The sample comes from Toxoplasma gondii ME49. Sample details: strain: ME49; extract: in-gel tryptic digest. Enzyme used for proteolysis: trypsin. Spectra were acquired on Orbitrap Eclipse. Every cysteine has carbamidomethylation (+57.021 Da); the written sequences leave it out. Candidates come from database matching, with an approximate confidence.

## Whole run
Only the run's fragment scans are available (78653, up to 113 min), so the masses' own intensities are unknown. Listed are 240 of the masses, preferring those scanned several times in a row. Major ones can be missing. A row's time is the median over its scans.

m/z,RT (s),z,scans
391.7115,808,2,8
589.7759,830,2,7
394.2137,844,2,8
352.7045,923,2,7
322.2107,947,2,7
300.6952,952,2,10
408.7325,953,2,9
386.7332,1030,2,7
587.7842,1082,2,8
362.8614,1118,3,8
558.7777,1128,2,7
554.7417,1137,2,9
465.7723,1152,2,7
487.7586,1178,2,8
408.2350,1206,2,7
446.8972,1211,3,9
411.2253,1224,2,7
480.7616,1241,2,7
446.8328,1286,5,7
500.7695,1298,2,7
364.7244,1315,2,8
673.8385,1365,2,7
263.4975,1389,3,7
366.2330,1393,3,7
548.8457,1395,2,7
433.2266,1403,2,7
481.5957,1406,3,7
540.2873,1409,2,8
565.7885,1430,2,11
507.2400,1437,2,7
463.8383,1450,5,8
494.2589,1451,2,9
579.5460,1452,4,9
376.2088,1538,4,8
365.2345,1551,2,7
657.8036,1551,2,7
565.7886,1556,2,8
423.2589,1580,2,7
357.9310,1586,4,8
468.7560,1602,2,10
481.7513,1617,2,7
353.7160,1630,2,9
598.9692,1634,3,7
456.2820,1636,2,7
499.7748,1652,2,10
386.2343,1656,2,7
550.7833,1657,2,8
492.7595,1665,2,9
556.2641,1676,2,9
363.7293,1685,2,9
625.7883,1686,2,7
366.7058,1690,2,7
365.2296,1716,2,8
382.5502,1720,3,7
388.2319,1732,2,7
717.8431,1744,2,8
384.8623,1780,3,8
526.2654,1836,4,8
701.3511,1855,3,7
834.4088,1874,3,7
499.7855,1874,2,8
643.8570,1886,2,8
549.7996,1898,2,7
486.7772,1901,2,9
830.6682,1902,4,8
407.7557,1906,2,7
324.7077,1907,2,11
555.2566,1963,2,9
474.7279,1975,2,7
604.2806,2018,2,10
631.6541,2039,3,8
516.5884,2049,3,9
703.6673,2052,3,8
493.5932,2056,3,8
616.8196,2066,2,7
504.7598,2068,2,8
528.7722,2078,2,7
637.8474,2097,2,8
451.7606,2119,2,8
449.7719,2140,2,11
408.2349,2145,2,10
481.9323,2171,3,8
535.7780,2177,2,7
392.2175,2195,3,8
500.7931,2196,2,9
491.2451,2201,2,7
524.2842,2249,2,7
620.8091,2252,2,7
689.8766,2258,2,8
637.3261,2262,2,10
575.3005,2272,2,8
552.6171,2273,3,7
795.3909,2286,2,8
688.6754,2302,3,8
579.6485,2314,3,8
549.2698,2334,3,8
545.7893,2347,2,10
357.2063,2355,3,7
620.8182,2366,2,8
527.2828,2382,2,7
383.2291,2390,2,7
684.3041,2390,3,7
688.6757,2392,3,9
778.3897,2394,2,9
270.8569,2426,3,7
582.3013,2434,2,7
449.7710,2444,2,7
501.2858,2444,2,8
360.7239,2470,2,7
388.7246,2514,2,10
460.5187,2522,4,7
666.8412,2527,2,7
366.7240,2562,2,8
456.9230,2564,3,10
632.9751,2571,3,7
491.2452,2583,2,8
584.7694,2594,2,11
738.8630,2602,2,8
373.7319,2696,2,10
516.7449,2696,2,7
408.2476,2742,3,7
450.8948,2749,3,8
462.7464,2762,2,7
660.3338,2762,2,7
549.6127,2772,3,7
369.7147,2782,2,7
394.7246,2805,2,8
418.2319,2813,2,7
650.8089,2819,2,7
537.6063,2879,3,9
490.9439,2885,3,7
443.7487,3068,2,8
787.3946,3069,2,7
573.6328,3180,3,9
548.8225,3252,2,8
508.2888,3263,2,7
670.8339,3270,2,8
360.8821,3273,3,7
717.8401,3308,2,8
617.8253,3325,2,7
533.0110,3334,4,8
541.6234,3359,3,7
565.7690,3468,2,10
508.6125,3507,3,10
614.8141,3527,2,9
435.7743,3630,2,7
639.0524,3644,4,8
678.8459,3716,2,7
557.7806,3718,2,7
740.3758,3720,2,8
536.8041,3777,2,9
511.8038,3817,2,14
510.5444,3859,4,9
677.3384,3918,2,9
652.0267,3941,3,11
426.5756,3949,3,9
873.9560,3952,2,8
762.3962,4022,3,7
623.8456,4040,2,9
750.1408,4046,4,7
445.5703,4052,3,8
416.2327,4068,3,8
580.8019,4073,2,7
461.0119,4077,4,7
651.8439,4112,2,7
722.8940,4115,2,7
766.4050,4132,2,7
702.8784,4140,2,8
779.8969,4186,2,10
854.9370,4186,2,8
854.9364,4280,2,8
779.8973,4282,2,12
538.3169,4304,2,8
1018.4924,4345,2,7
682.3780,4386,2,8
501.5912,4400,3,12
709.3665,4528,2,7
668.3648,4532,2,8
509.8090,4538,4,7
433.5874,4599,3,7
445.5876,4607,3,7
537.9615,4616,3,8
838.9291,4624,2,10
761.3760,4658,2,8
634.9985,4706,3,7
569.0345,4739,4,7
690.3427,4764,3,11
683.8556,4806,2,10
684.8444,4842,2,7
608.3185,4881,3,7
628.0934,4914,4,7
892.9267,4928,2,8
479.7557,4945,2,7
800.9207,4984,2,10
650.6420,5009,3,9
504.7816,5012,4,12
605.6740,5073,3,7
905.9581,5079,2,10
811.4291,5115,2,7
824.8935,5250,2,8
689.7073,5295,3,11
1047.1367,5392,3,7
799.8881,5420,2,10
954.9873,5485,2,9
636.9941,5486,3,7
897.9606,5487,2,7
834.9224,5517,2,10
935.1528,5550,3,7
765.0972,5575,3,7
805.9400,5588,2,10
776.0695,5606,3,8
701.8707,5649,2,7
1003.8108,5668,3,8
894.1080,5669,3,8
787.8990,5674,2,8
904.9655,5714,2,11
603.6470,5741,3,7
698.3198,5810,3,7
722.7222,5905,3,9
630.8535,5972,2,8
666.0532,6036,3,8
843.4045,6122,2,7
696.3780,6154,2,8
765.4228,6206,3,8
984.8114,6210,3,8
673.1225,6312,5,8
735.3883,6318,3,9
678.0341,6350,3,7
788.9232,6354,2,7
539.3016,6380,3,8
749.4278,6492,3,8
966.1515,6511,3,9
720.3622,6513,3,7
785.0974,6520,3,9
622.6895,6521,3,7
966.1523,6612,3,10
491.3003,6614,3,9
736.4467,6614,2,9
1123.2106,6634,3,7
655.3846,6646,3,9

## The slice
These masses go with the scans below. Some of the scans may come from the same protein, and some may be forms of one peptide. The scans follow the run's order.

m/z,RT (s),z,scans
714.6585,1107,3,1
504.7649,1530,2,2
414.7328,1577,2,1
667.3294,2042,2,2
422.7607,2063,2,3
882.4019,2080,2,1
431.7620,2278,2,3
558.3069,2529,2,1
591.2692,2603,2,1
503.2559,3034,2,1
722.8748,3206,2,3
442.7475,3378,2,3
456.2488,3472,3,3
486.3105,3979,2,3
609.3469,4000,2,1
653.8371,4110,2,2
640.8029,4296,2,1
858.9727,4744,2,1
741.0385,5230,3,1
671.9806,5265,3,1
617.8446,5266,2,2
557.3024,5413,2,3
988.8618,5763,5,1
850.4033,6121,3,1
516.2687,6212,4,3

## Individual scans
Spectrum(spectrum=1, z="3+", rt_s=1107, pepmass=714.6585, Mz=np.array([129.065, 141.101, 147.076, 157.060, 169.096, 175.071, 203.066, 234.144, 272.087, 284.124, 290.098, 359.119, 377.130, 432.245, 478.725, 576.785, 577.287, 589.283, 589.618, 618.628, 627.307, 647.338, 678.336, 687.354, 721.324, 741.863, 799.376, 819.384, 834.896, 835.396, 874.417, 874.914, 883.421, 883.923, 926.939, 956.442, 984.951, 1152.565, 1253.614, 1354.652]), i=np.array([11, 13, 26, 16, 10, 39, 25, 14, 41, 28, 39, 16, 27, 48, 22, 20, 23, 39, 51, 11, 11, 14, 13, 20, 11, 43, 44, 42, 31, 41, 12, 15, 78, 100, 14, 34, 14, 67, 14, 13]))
Hits:
#1 SSDSPADGATTPVHGDSQPTSK - 99%
Labelled peaks:
129.065 int. GA
141.101 int. PA-28
147.076 a2
157.060 b2-18
169.096 int. PA
175.071 b2
203.066 int. SD
234.144 y2
272.087 b3-18
284.124 int. PAD
290.098 b3
359.119 b4-18
377.130 b4
432.245 y4
478.725 y9(2+)
576.785 y11(2+)
577.287 y11(2+)+i
627.307 y12(2+)
647.338 y6
741.863 y15(2+)
799.376 y16(2+)
819.384 y8
834.896 y17(2+)
835.396 y17(2+)+i
874.417 y18-18(2+)
874.914 y18-17(2+)
883.421 y18(2+)
883.923 y18(2+)+i
926.939 y19(2+)
956.442 y9
1152.565 y11
1253.614 y12
1354.652 y13

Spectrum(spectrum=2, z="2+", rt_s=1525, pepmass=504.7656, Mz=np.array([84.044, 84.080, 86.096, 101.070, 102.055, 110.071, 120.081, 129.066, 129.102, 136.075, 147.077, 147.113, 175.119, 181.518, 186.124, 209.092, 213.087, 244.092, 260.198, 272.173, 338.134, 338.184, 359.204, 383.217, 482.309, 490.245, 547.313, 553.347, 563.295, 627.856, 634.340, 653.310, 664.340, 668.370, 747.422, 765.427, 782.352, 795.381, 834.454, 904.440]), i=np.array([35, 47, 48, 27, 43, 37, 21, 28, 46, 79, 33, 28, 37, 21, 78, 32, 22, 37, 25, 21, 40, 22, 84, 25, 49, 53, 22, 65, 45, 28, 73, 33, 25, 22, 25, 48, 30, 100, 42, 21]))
Hits:
#1 SSSLSTADLK - 99%
Labelled peaks:
84.080 imm(K-17)
86.096 imm(L/I)
129.102 y1-18
147.077 a2
147.113 y1
244.092 b3-18
260.198 y2
547.313 y5
634.340 y6
747.422 y7
834.454 y8

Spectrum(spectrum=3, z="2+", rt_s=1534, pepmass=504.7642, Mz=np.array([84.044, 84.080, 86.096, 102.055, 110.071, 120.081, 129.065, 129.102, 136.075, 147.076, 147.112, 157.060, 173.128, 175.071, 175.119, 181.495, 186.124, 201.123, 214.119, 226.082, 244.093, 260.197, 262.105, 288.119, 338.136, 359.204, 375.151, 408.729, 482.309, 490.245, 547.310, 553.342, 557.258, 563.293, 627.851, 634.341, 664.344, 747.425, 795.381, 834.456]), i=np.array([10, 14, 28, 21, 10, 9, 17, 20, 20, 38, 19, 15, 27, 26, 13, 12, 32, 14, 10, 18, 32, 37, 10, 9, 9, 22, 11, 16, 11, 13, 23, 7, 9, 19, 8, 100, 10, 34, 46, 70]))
Same precursor as scan 2 and at about the same time. The peaks in common include that scan's y1, y2, y5, y6, y7 and y8.
Hits:
#1 SSSLSTADLK - 99%
Labelled peaks:
84.080 imm(K-17)
86.096 imm(L/I)
129.102 y1-18
147.076 a2
147.112 y1
157.060 b2-18
173.128 int. SL-28
175.071 b2
201.123 int. SL
244.093 b3-18
260.197 y2
262.105 b3
288.119 int. TAD
375.151 int. STAD
408.729 y8-18(2+)
547.310 y5
634.341 y6
747.425 y7
834.456 y8

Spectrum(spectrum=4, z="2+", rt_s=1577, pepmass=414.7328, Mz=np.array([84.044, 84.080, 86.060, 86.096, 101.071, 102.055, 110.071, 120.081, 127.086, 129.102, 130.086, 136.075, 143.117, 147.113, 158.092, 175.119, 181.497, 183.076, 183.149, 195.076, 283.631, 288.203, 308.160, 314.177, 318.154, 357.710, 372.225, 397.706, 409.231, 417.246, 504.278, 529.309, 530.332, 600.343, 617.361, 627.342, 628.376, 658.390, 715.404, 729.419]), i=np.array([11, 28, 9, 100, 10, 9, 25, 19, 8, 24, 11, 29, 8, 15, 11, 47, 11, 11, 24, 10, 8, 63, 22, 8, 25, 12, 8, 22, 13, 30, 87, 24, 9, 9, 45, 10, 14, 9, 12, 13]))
Hits:
#1 NPISEIR - 99%
Labelled peaks:
84.044 imm(E-18)
86.096 imm(L/I)
102.055 imm(E)
158.092 y1-17
175.119 y1
195.076 b2-17
288.203 y2
308.160 b3-17
357.710 y6(2+)
417.246 y3
504.278 y4
617.361 y5

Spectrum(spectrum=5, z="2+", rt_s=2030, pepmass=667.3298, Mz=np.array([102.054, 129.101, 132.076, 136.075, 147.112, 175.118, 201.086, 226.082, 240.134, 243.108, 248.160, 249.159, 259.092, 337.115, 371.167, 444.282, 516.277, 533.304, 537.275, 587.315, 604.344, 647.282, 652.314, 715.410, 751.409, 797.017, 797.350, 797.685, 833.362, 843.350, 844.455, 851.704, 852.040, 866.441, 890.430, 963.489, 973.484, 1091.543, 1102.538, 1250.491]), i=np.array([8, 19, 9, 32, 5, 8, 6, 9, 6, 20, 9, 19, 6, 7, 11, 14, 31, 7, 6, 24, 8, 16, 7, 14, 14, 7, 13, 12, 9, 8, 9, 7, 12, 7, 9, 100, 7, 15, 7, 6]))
Hits:
#1 NQQPDFAASTVR - 99%
Labelled peaks:
175.118 y1
226.082 b2-17
243.108 b2
371.167 b3
516.277 y5-17
533.304 y5
537.275 y10-18(2+)
587.315 y6-17
604.344 y6
751.409 y7
866.441 y8
963.489 y9
1091.543 y10

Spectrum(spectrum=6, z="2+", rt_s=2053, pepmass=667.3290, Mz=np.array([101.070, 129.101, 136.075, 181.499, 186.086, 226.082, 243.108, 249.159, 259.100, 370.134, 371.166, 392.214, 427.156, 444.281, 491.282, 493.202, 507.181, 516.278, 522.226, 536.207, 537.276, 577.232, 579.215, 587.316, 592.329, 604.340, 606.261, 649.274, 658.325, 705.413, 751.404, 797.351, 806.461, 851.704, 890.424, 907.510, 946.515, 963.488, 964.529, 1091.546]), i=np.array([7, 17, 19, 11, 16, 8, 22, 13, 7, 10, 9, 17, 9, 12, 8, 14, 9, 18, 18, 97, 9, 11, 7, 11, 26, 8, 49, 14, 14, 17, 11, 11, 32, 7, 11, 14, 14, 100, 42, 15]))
Same precursor as scan 5 and at about the same time. Shared peaks include that scan's b2, b3, y6, y7, y9 and y10.
Hits:
#1 NQQPDFAASTVR - 90%
Labelled peaks:
101.070 imm(Q)
226.082 b2-17
243.108 b2
371.166 b3
516.278 y5-17
537.276 y10-18(2+)
587.316 y6-17
604.340 y6
658.325 parent-18(2+)
751.404 y7
963.488 y9
1091.546 y10

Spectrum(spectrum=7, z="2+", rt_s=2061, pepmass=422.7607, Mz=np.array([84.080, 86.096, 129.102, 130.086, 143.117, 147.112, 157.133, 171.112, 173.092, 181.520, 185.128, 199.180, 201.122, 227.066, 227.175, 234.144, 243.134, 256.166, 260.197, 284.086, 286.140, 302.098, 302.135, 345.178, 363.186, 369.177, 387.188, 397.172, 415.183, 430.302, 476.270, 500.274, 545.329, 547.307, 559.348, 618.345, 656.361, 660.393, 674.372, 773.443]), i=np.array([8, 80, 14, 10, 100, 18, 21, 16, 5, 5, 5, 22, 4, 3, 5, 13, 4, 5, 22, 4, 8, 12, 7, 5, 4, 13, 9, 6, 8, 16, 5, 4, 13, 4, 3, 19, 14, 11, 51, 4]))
Hits:
#1 LIAALESK - 99%
Labelled peaks:
84.080 imm(K-17)
86.096 imm(L/I)
129.102 y1-18
130.086 y1-17
147.112 y1
199.180 a2
227.175 b2
234.144 y2
256.166 int. IAA
345.178 y3-18
363.186 y3
476.270 y4
547.307 y5
618.345 y6
Another precursor seems to contribute: AVEDGLLK [z=2] - b2 171.112, y2 260.197, b4 415.183, y4 430.302, y5 545.329, y6 674.372, y7 773.443

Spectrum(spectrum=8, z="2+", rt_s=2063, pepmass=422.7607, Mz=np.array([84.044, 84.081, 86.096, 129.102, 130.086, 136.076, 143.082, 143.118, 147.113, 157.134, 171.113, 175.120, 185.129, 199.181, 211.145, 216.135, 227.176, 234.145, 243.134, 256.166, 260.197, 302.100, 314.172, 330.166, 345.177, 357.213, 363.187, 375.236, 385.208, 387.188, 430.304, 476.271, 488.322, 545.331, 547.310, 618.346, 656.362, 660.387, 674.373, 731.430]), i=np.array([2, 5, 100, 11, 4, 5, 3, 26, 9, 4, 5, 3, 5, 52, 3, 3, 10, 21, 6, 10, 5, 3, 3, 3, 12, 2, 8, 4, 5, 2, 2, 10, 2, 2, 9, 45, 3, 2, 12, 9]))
Same precursor as scan 7 and at about the same time. The peaks in common include that scan's b2, y1, y2, y3, y4, y5 and y6.
Hits:
#1 LIAALESK - 99%
Labelled peaks:
84.044 imm(E-18)
84.081 imm(K-17)
86.096 imm(L/I)
129.102 y1-18
130.086 y1-17
143.082 int. AA
147.113 y1
157.134 int. IA-28
185.129 int. IA
199.181 a2
216.135 y2-18
227.176 b2
234.145 y2
243.134 int. LE
256.166 int. IAA
314.172 int. ALE
330.166 int. LES
345.177 y3-18
357.213 y7-18(2+)
363.187 y3
385.208 int. AALE
476.271 y4
547.310 y5
618.346 y6
731.430 y7

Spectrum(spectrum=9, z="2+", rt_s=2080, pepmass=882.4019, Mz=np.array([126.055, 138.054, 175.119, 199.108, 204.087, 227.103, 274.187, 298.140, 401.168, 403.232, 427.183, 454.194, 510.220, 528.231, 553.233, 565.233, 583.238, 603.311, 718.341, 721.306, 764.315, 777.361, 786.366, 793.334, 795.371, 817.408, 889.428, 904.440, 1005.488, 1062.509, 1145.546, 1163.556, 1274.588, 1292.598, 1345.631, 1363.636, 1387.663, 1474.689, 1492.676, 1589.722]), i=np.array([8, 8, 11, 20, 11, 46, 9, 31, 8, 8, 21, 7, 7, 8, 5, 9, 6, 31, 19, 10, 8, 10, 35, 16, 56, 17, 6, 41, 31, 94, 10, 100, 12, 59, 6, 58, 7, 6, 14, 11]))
Hits:
#1 SSPEAETGTSVDAEEVR - 99%
Labelled peaks:
175.119 y1
199.108 int. PE-28
227.103 int. PE
274.187 y2
298.140 int. PEA
401.168 b4
403.232 y3
427.183 int. PEAE
454.194 b5-18
528.231 int. PEAET
583.238 b6-18
603.311 y5
718.341 y6
786.366 y15-18(2+)
795.371 y15(2+)
817.408 y7
904.440 y8
1005.488 y9
1062.509 y10
1145.546 y11-18
1163.556 y11
1274.588 y12-18
1292.598 y12
1345.631 y13-18
1363.636 y13
1492.676 y14
1589.722 y15

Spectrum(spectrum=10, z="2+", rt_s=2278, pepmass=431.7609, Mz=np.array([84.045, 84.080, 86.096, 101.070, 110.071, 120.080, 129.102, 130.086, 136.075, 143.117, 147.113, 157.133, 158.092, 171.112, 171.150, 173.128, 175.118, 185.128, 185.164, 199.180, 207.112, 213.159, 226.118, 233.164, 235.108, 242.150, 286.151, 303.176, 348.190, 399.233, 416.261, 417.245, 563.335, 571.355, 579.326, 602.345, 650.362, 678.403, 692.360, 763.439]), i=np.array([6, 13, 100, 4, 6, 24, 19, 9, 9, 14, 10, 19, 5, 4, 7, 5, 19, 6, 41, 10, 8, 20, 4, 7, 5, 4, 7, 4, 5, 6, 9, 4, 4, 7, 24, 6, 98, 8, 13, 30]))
Hits:
#1 VLAYLQR - 99%
Labelled peaks:
84.045 imm(Q-17)
86.096 imm(L/I)
101.070 imm(Q)
136.075 imm(Y)
157.133 int. LA-28
158.092 y1-17
175.118 y1
185.128 int. LA
185.164 a2
207.112 int. AY-28
213.159 b2
235.108 int. AY
242.150 int. LQ
286.151 y2-17
303.176 y2
348.190 int. LAY
399.233 y3-17
416.261 y3
579.326 y4
650.362 y5
763.439 y6

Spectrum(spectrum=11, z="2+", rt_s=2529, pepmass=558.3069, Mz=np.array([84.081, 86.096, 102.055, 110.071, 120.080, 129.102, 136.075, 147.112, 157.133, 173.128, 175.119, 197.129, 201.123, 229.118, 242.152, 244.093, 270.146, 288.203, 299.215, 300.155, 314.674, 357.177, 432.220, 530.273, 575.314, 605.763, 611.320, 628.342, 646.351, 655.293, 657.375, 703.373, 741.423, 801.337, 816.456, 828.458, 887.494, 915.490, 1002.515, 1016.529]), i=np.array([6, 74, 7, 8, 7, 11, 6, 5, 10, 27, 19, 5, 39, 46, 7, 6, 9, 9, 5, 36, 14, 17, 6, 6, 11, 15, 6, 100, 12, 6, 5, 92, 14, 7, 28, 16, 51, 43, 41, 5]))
Hits:
#1 VEAIGAASELR - 99%
Labelled peaks:
86.096 imm(L/I)
102.055 imm(E)
175.119 y1
201.123 a2
229.118 b2
242.152 int. AIG
288.203 y2
300.155 b3
314.674 y6-18(2+)
575.314 y5
628.342 y6-18
646.351 y6
703.373 y7
816.456 y8
887.494 y9
1016.529 y10

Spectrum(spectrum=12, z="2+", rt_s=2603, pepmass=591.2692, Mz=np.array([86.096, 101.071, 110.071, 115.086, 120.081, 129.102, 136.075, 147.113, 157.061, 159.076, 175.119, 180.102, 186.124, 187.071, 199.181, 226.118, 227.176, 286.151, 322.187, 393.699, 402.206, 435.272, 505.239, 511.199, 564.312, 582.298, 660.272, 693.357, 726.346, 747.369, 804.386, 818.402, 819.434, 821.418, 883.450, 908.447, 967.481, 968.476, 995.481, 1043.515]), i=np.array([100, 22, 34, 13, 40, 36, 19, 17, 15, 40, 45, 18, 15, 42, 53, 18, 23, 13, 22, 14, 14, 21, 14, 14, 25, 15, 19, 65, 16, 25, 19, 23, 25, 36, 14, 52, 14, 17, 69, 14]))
Hits:
#1 DASSQEELFR - 90%
Labelled peaks:
86.096 imm(L/I)
101.071 imm(Q)
120.081 imm(F)
159.076 a2
175.119 y1
187.071 b2
322.187 y2
402.206 y6-18(2+)
435.272 y3
564.312 y4
693.357 y5
804.386 y6-17
821.418 y6
908.447 y7
995.481 y8

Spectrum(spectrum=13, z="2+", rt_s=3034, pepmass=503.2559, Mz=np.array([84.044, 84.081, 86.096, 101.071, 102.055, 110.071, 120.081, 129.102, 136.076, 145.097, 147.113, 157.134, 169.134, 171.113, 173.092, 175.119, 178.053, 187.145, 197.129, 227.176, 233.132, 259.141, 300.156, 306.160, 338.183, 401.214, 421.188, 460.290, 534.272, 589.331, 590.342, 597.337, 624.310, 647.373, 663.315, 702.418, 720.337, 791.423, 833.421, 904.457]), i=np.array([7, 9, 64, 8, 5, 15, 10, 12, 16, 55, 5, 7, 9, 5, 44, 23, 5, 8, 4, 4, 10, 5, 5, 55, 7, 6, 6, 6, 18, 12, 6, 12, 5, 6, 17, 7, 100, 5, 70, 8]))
Hits:
#1 TALGELDMR - 99%
Labelled peaks:
84.044 imm(E-18)
86.096 imm(L/I)
102.055 imm(E)
145.097 a2
171.113 int. LG
173.092 b2
175.119 y1
300.156 int. LGE
306.160 y2
421.188 y3
534.272 y4
663.315 y5
720.337 y6
833.421 y7
904.457 y8

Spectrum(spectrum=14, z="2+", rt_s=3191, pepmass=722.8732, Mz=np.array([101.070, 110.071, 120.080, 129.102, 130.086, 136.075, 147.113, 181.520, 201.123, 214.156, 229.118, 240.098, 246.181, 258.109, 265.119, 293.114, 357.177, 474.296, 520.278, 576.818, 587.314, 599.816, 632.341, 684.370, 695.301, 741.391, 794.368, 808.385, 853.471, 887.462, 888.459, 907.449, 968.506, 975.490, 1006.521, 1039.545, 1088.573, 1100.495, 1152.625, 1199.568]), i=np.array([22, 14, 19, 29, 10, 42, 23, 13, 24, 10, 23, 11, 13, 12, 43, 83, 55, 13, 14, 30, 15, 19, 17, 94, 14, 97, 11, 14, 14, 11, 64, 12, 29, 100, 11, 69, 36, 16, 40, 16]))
Hits:
#1 VEQLSFGPPGSGAAK - 99%
Labelled peaks:
101.070 imm(Q)
120.080 imm(F)
129.102 y1-18
130.086 y1-17
147.113 y1
201.123 a2
229.118 b2
240.098 int. EQ-18
258.109 int. EQ
357.177 b3
587.314 y7
599.816 y13-18(2+)
684.370 y8
741.391 y9
888.459 y10
975.490 y11
1088.573 y12

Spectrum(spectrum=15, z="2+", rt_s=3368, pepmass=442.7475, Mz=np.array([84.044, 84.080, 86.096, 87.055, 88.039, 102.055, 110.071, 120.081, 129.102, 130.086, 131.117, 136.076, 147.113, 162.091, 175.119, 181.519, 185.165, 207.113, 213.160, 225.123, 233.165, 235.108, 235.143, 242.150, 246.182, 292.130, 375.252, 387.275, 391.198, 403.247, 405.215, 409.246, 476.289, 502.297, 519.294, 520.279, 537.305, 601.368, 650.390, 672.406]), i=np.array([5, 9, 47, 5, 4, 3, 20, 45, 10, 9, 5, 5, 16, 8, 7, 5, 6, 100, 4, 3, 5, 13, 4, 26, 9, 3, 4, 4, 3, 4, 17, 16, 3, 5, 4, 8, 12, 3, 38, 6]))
Hits:
#1 SFLQYVK - 99%
Labelled peaks:
84.044 imm(Q-17)
84.080 imm(K-17)
86.096 imm(L/I)
120.081 imm(F)
129.102 y1-18
130.086 y1-17
136.076 imm(Y)
147.113 y1
207.113 a2
235.108 b2
242.150 int. LQ
246.182 y2
292.130 int. QY
391.198 int. QYV
405.215 int. LQY
409.246 y3
519.294 y4-18
520.279 y4-17
537.305 y4
650.390 y5

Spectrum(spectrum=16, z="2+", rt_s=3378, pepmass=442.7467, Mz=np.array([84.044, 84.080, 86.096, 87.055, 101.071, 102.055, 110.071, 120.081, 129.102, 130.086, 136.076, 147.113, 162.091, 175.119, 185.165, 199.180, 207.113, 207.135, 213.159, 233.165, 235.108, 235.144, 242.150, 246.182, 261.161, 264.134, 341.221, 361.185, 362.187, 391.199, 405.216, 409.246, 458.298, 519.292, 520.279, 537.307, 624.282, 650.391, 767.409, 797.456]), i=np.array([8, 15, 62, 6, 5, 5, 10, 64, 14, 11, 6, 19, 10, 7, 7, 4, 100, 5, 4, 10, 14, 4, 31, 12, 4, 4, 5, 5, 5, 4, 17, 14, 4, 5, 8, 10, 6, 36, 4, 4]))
Same precursor as scan 15 and at about the same time. Shared peaks include that scan's b2, y1, y2, y3, y4 and y5.
Hits:
#1 SFLQYVK - 99%
Labelled peaks:
84.044 imm(Q-17)
84.080 imm(K-17)
86.096 imm(L/I)
101.071 imm(Q)
120.081 imm(F)
129.102 y1-18
130.086 y1-17
136.076 imm(Y)
147.113 y1
207.113 a2
233.165 int. FL-28
235.108 b2
242.150 int. LQ
246.182 y2
261.161 int. FL
391.199 int. QYV
405.216 int. LQY
409.246 y3
519.292 y4-18
520.279 y4-17
537.307 y4
650.391 y5
797.456 y6

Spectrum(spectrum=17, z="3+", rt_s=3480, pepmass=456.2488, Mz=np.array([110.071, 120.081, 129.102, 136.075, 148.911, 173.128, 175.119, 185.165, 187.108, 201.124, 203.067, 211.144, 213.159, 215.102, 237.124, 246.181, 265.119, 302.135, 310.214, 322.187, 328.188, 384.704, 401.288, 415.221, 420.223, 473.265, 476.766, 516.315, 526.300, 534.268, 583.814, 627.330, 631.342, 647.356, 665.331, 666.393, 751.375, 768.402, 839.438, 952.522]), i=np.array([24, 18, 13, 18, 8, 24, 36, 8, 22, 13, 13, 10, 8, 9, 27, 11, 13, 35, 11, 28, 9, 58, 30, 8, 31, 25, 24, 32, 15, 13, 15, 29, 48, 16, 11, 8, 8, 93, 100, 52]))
Hits:
#1 LSDVLAHDDIIR - 99%
Labelled peaks:
110.071 imm(H)
173.128 a2
175.119 y1
185.165 int. VL-28
187.108 int. DV-28
201.124 b2
203.067 int. SD
213.159 int. VL
215.102 int. DV
302.135 int. SDV
322.187 int. LAH
328.188 int. DVL
384.704 y6(2+)
401.288 y3
415.221 b4
420.223 y7(2+)
476.766 y8(2+)
516.315 y4
526.300 y9(2+)
583.814 y10(2+)
627.330 y11(2+)
631.342 y5
751.375 y6-17
768.402 y6
839.438 y7
952.522 y8

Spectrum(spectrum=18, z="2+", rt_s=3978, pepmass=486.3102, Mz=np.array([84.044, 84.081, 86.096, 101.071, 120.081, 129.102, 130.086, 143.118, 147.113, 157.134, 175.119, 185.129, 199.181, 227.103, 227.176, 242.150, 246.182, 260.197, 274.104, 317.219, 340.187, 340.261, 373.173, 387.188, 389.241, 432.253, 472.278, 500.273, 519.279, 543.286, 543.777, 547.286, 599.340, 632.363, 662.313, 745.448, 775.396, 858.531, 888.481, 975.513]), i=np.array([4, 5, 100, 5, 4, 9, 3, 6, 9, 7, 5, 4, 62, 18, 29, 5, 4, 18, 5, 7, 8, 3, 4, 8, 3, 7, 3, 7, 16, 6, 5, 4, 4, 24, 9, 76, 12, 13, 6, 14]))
Hits:
#1 IILLSDAVK - 99%
Labelled peaks:
84.081 imm(K-17)
86.096 imm(L/I)
129.102 y1-18
130.086 y1-17
147.113 y1
199.181 a2
227.176 b2
246.182 y2
274.104 int. SDA
317.219 y3
340.261 b3
373.173 int. SDAV
387.188 int. LSDA
519.279 y5
632.363 y6
745.448 y7
858.531 y8
Another precursor seems to contribute: LAGLQSLLDDKER [z=3] - y1 175.119, b2 185.129, b3 242.150, y4 547.286, y5 662.313, y6 775.396, y7 888.481, y8 975.513

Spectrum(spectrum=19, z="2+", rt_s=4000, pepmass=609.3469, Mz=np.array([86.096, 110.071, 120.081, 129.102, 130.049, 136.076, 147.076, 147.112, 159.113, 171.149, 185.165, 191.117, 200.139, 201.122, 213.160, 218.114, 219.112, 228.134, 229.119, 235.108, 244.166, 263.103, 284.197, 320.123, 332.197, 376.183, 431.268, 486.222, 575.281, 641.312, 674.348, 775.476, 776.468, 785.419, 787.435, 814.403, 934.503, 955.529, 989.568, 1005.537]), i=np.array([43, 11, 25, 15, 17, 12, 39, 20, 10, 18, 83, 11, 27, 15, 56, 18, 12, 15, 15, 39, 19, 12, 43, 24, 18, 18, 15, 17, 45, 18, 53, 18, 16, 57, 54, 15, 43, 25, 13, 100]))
Hits:
#1 VIAFLVAQNDK - 99%
Labelled peaks:
86.096 imm(L/I)
120.081 imm(F)
129.102 y1-18
147.112 y1
185.165 a2
191.117 int. AF-28
213.160 b2
219.112 int. AF
284.197 b3
332.197 int. IAF
376.183 y3
431.268 b4
575.281 y5
674.348 y6
787.435 y7
934.503 y8
1005.537 y9

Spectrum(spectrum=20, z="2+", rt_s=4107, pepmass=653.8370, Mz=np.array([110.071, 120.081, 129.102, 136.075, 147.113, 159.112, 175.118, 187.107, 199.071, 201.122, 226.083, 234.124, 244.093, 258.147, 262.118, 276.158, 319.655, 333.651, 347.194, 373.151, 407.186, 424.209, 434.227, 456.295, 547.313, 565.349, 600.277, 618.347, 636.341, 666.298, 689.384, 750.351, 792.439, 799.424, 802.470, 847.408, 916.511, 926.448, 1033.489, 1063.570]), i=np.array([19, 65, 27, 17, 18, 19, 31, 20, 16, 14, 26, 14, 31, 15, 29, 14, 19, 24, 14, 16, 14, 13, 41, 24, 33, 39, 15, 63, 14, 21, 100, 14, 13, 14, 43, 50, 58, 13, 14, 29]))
Hits:
#1 ENFNLAALSAEK - 99%
Labelled peaks:
120.081 imm(F)
129.102 y1-18
147.113 y1
201.122 int. LS
226.083 b2-18
234.124 int. NF-28
244.093 b2
258.147 y2-18
262.118 int. NF
276.158 y2
347.194 y3
373.151 b3-18
434.227 y4
547.313 y5
600.277 b5-18
618.347 y6
689.384 y7
802.470 y8
916.511 y9
1063.570 y10

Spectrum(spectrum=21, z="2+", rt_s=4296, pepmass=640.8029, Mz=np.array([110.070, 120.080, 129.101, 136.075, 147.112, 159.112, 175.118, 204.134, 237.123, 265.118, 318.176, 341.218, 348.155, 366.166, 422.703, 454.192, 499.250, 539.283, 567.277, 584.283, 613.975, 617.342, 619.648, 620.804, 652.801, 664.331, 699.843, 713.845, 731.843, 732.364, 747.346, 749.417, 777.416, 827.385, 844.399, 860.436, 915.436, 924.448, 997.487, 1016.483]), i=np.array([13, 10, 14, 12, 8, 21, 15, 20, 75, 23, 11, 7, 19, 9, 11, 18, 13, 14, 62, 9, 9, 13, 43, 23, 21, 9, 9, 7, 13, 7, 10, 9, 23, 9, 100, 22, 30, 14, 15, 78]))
Hits:
#1 TYTAPYFFDR - 99%
Labelled peaks:
120.080 imm(F)
136.075 imm(Y)
175.118 y1
237.123 a2
265.118 b2
348.155 b3-18
366.166 b3
422.703 y6(2+)
584.283 y4
747.346 y5
915.436 y7
1016.483 y8

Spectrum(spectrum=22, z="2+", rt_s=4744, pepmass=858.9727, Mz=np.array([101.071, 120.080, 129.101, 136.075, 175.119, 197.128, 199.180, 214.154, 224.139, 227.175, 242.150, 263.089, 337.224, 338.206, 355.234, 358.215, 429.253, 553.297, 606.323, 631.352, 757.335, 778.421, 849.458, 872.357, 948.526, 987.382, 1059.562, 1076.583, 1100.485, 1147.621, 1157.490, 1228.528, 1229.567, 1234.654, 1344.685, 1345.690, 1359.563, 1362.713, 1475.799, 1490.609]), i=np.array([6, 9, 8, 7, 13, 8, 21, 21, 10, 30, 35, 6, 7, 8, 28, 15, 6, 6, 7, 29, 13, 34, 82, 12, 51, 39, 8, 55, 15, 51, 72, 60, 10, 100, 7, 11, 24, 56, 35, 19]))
Hits:
#1 QLLQSAQVAFGNATLR - 99%
Labelled peaks:
101.071 a1
120.080 imm(F)
175.119 y1
199.180 int. LL-28
214.154 a2
224.139 b2-18
227.175 int. LL
242.150 b2
337.224 b3-18
338.206 b3-17
355.234 b3
553.297 b5-17
631.352 y6
778.421 y7
849.458 y8
948.526 y9
1059.562 y10-17
1076.583 y10
1147.621 y11
1234.654 y12
1345.690 y13-17
1362.713 y13
1475.799 y14

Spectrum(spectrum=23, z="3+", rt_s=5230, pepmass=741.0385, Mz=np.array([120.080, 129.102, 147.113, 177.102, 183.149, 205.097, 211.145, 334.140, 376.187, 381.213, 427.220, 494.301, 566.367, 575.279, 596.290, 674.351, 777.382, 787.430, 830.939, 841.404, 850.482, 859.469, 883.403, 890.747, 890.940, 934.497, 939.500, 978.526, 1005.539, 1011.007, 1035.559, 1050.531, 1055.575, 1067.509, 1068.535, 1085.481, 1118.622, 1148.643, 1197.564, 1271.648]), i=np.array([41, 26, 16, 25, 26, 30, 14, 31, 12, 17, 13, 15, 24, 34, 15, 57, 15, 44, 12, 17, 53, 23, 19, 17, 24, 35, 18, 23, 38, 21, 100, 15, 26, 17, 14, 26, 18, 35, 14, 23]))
Relative to scan 19, this peptide measures about 1003.41 Da heavier. Shared peaks include that scan's y1, y3, y5, y6, y7, y8 and y9.
Hits:
#1 EASSDEEQKVIAFLVAQNDK - 90%
Labelled peaks:
120.080 imm(F)
129.102 y1-18
147.113 y1
376.187 y3
575.279 y5
674.351 y6
787.430 y7
934.497 y8
1005.539 y9
1011.007 y18(2+)
1085.481 b10-18
1118.622 y10
Another precursor seems to contribute: GFEIGQGFASVTLR [z=2] - b2 205.097, b3 334.140, y8 850.482, y10 1035.559, y11 1148.643

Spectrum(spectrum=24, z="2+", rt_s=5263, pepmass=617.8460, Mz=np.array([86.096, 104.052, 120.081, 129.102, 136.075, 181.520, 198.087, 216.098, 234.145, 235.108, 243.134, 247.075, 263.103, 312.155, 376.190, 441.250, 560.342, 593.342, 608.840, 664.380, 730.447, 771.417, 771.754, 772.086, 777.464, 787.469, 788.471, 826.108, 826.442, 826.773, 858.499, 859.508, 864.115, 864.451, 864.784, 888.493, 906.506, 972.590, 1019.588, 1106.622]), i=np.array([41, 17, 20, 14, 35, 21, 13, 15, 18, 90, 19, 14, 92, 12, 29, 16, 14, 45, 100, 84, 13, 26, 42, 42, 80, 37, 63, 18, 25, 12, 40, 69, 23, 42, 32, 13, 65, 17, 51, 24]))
Hits:
#1 QSLELASLFAR - 99%
Labelled peaks:
86.096 imm(L/I)
120.081 imm(F)
198.087 b2-18
216.098 b2
312.155 b3-17
593.342 y5
608.840 parent-18(2+)
664.380 y6
777.464 y7
888.493 y8-18
906.506 y8
1019.588 y9
1106.622 y10

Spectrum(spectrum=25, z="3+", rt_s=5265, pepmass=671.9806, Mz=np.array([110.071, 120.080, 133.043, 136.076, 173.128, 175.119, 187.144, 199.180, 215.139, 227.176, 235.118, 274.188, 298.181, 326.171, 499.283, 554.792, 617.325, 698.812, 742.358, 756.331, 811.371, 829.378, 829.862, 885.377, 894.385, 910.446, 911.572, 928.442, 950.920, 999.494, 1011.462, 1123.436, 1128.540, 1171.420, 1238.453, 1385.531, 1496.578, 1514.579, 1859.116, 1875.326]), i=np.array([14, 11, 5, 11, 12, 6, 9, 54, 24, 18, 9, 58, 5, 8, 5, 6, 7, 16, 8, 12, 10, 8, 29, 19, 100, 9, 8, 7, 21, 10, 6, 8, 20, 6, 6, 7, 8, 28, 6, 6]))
Hits:
#1 LIEFDMFRDDDVEDVR - 99%
Labelled peaks:
120.080 imm(F)
175.119 y1
199.180 a2
227.176 b2
274.188 y2
617.325 y5
698.812 y11(2+)
756.331 y12(2+)
829.378 y7-18
829.862 y13(2+)
885.377 y14-18(2+)
894.385 y14(2+)
950.920 y15(2+)

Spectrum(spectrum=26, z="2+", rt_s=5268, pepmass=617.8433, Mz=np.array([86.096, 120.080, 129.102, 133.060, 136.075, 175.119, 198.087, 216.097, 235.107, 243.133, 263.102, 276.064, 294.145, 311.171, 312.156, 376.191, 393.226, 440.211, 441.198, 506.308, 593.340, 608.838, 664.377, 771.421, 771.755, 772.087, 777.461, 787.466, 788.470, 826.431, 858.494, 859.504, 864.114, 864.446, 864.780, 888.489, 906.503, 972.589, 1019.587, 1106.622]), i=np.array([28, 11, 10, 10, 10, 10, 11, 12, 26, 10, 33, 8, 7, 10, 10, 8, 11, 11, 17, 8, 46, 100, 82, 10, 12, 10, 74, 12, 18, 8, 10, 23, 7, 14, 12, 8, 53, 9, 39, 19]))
Same precursor as scan 24 and at about the same time. Shared peaks include that scan's b2, y5, y6, y7, y8, y9 and y10.
Hits:
#1 QSLELASLFAR - 99%
Labelled peaks:
86.096 imm(L/I)
120.080 imm(F)
175.119 y1
198.087 b2-18
216.097 b2
243.133 int. LE
311.171 b3-18
312.156 b3-17
393.226 y3
440.211 b4-18
441.198 b4-17
506.308 y4
593.340 y5
608.838 parent-18(2+)
664.377 y6
777.461 y7
888.489 y8-18
906.503 y8
1019.587 y9
1106.622 y10

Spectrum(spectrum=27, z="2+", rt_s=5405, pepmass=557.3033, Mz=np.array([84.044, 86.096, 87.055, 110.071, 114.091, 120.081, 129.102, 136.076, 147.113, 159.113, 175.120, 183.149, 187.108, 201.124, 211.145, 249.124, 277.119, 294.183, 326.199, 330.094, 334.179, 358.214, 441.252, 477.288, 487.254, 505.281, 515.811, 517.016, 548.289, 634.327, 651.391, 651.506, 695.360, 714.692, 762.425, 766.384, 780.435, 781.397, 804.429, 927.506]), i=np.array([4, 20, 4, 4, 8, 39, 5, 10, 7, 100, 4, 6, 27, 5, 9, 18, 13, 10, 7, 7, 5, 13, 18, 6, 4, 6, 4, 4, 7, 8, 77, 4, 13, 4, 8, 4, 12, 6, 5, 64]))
Hits:
#1 SVFEPLFFK - 99%
Labelled peaks:
84.044 imm(E-18)
86.096 imm(L/I)
120.081 imm(F)
129.102 y1-18
147.113 y1
159.113 a2
183.149 int. PL-28
187.108 b2
211.145 int. PL
249.124 int. FE-28
277.119 int. FE
294.183 y2
326.199 y5(2+)
334.179 b3
358.214 int. PLF
441.252 y3
505.281 y8-17(2+)
651.391 y5
762.425 y6-18
780.435 y6
927.506 y7

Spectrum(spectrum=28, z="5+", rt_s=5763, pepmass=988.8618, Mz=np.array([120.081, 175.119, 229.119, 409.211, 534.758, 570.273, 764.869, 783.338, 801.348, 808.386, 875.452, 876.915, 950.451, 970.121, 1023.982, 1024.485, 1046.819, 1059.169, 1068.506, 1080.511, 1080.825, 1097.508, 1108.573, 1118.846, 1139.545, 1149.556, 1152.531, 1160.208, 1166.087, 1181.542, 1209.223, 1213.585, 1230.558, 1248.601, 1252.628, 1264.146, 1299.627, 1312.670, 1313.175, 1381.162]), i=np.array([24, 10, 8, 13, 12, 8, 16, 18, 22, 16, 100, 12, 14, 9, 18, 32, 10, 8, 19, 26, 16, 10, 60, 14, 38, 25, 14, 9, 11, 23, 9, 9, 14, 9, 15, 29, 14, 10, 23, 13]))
Hits: unassigned

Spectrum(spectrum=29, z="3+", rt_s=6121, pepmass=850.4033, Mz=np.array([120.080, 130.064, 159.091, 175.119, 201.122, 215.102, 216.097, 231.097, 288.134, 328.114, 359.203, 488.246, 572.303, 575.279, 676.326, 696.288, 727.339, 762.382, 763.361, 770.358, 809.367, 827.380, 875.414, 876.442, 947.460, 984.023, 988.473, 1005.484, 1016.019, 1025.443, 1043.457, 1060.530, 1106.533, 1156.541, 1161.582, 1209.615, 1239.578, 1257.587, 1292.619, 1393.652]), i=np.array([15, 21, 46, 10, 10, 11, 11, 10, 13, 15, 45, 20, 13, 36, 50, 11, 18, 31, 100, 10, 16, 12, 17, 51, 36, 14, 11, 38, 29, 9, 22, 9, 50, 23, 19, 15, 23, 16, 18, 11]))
Hits:
#1 EGLSPDDISEITWTELSTSEPSR - 99%
Labelled peaks:
159.091 imm(W)
175.119 y1
201.122 int. LS
231.097 int. TE
288.134 int. TW
328.114 int. PDD
359.203 y3
488.246 y4
575.279 y5
676.326 y6
696.288 b7-18
763.361 y7
809.367 b8-18
827.380 b8
876.442 y8
1005.484 y9
1025.443 b10-18
1043.457 b10
1106.533 y10
1156.541 b11
1239.578 b12-18
1257.587 b12
1292.619 y11
1393.652 y12

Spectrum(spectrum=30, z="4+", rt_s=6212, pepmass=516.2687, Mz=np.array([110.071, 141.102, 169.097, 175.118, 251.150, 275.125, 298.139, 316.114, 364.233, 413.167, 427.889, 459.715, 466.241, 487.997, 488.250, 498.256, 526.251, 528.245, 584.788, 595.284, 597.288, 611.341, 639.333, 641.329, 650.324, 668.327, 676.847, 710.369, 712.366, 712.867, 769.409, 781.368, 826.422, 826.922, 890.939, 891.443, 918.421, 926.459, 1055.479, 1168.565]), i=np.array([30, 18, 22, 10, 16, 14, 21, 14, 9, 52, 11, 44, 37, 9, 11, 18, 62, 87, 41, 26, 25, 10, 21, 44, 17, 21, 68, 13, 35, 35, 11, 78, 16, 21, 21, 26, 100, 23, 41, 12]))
Hits:
#1 IPAEDLAALIHHWESGFR - 99%
Labelled peaks:
110.071 imm(H)
141.102 int. PA-28
169.097 int. PA
175.118 y1
251.150 int. IH
275.125 int. HH
298.139 int. PAE
316.114 int. AED
364.233 int. LIH
413.167 int. PAED
427.889 y10(3+)
459.715 y7(2+)
466.241 y4
487.997 y17(4+)
488.250 y17(4+)+i
498.256 a5
526.251 b5
528.245 y8(2+)
584.788 y9(2+)
595.284 y5
597.288 int. PAEDLA
611.341 a6
639.333 b6
641.329 y10(2+)
650.324 y17(3+)
668.327 y11-17(2+)
676.847 y11(2+)
710.369 b7
712.366 y12(2+)
712.867 y12(2+)+i
781.368 y6
826.422 y14(2+)
826.922 y14(2+)+i
890.939 y15(2+)
891.443 y15(2+)+i
918.421 y7
926.459 y16(2+)
1055.479 y8
1168.565 y9

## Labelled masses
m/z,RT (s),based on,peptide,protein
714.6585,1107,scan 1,SSDSPADGATTPVHGDSQPTSK,"Acetyltransferase, GNAT family protein (S8FZH0)"
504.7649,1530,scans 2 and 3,SSSLSTADLK,Transmembrane protein (A0A7J6K858)
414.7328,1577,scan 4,NPISEIR,Transmembrane protein (A0A7J6K858)
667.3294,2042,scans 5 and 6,NQQPDFAASTVR,Transmembrane protein (A0A7J6K858)
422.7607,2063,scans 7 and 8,LIAALESK,"Acetyltransferase, GNAT family protein (S8FZH0)"
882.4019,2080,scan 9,SSPEAETGTSVDAEEVR,Transmembrane protein (A0A7J6K858)
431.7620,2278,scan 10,VLAYLQR,Transmembrane protein (A0A7J6K858)
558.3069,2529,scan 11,VEAIGAASELR,Transmembrane protein (A0A7J6K858)
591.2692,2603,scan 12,DASSQEELFR,Transmembrane protein (A0A7J6K858)
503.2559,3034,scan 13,TALGELDMR,Transmembrane protein (A0A7J6K858)
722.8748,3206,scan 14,VEQLSFGPPGSGAAK,"Acetyltransferase, GNAT family protein (S8FZH0)"
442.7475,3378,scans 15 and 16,SFLQYVK,Transmembrane protein (A0A7J6K858)
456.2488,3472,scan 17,LSDVLAHDDIIR,"Replication factor C, subunit 5, putative (S8FBY4)"
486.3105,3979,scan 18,IILLSDAVK,"Acetyltransferase, GNAT family protein (S8FZH0)"
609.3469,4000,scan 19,VIAFLVAQNDK,"Acetyltransferase, GNAT family protein (S8FZH0)"
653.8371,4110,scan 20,ENFNLAALSAEK,Transmembrane protein (A0A7J6K858)
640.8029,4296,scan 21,TYTAPYFFDR,Transmembrane protein (A0A7J6K858)
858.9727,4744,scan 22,QLLQSAQVAFGNATLR,"Acetyltransferase, GNAT family protein (S8FZH0)"
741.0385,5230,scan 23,EASSDEEQKVIAFLVAQNDK,"Acetyltransferase, GNAT family protein (S8FZH0)"
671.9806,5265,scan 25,LIEFDMFRDDDVEDVR,"Acetyltransferase, GNAT family protein (S8FZH0)"
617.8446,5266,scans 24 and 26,QSLELASLFAR,"Acetyltransferase, GNAT family protein (S8FZH0)"
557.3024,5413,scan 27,SVFEPLFFK,Transmembrane protein (A0A7J6K858)
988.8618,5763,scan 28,unknown,-
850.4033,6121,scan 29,EGLSPDDISEITWTELSTSEPSR,Transmembrane protein (A0A7J6K858)
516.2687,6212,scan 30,IPAEDLAALIHHWESGFR,"Acetyltransferase, GNAT family protein (S8FZH0)"

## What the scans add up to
- Scans 1, 7, 8, 14, 18, 19, 22, 23, 24, 25, 26 and 30: 10 peptides of Acetyltransferase, GNAT family protein (TGME49_219250, S8FZH0). These scans cover residues 111-132, 170-185, 270-280, 359-381, 396-431, 501-518 and 580-588 of its 823 residues.
- Scans 2, 3, 4, 5, 6, 9, 10, 11, 12, 13, 15, 16, 20, 21, 27 and 29: 13 peptides of Transmembrane protein (TGRH88_034170, A0A7J6K858). These scans cover residues 1356-1362, 1391-1397, 1488-1497, 1519-1527, 1574-1580, 1634-1645, 1706-1745, 1816-1825, 1995-2005, 2073-2082 and 2276-2296 of its 2584 residues.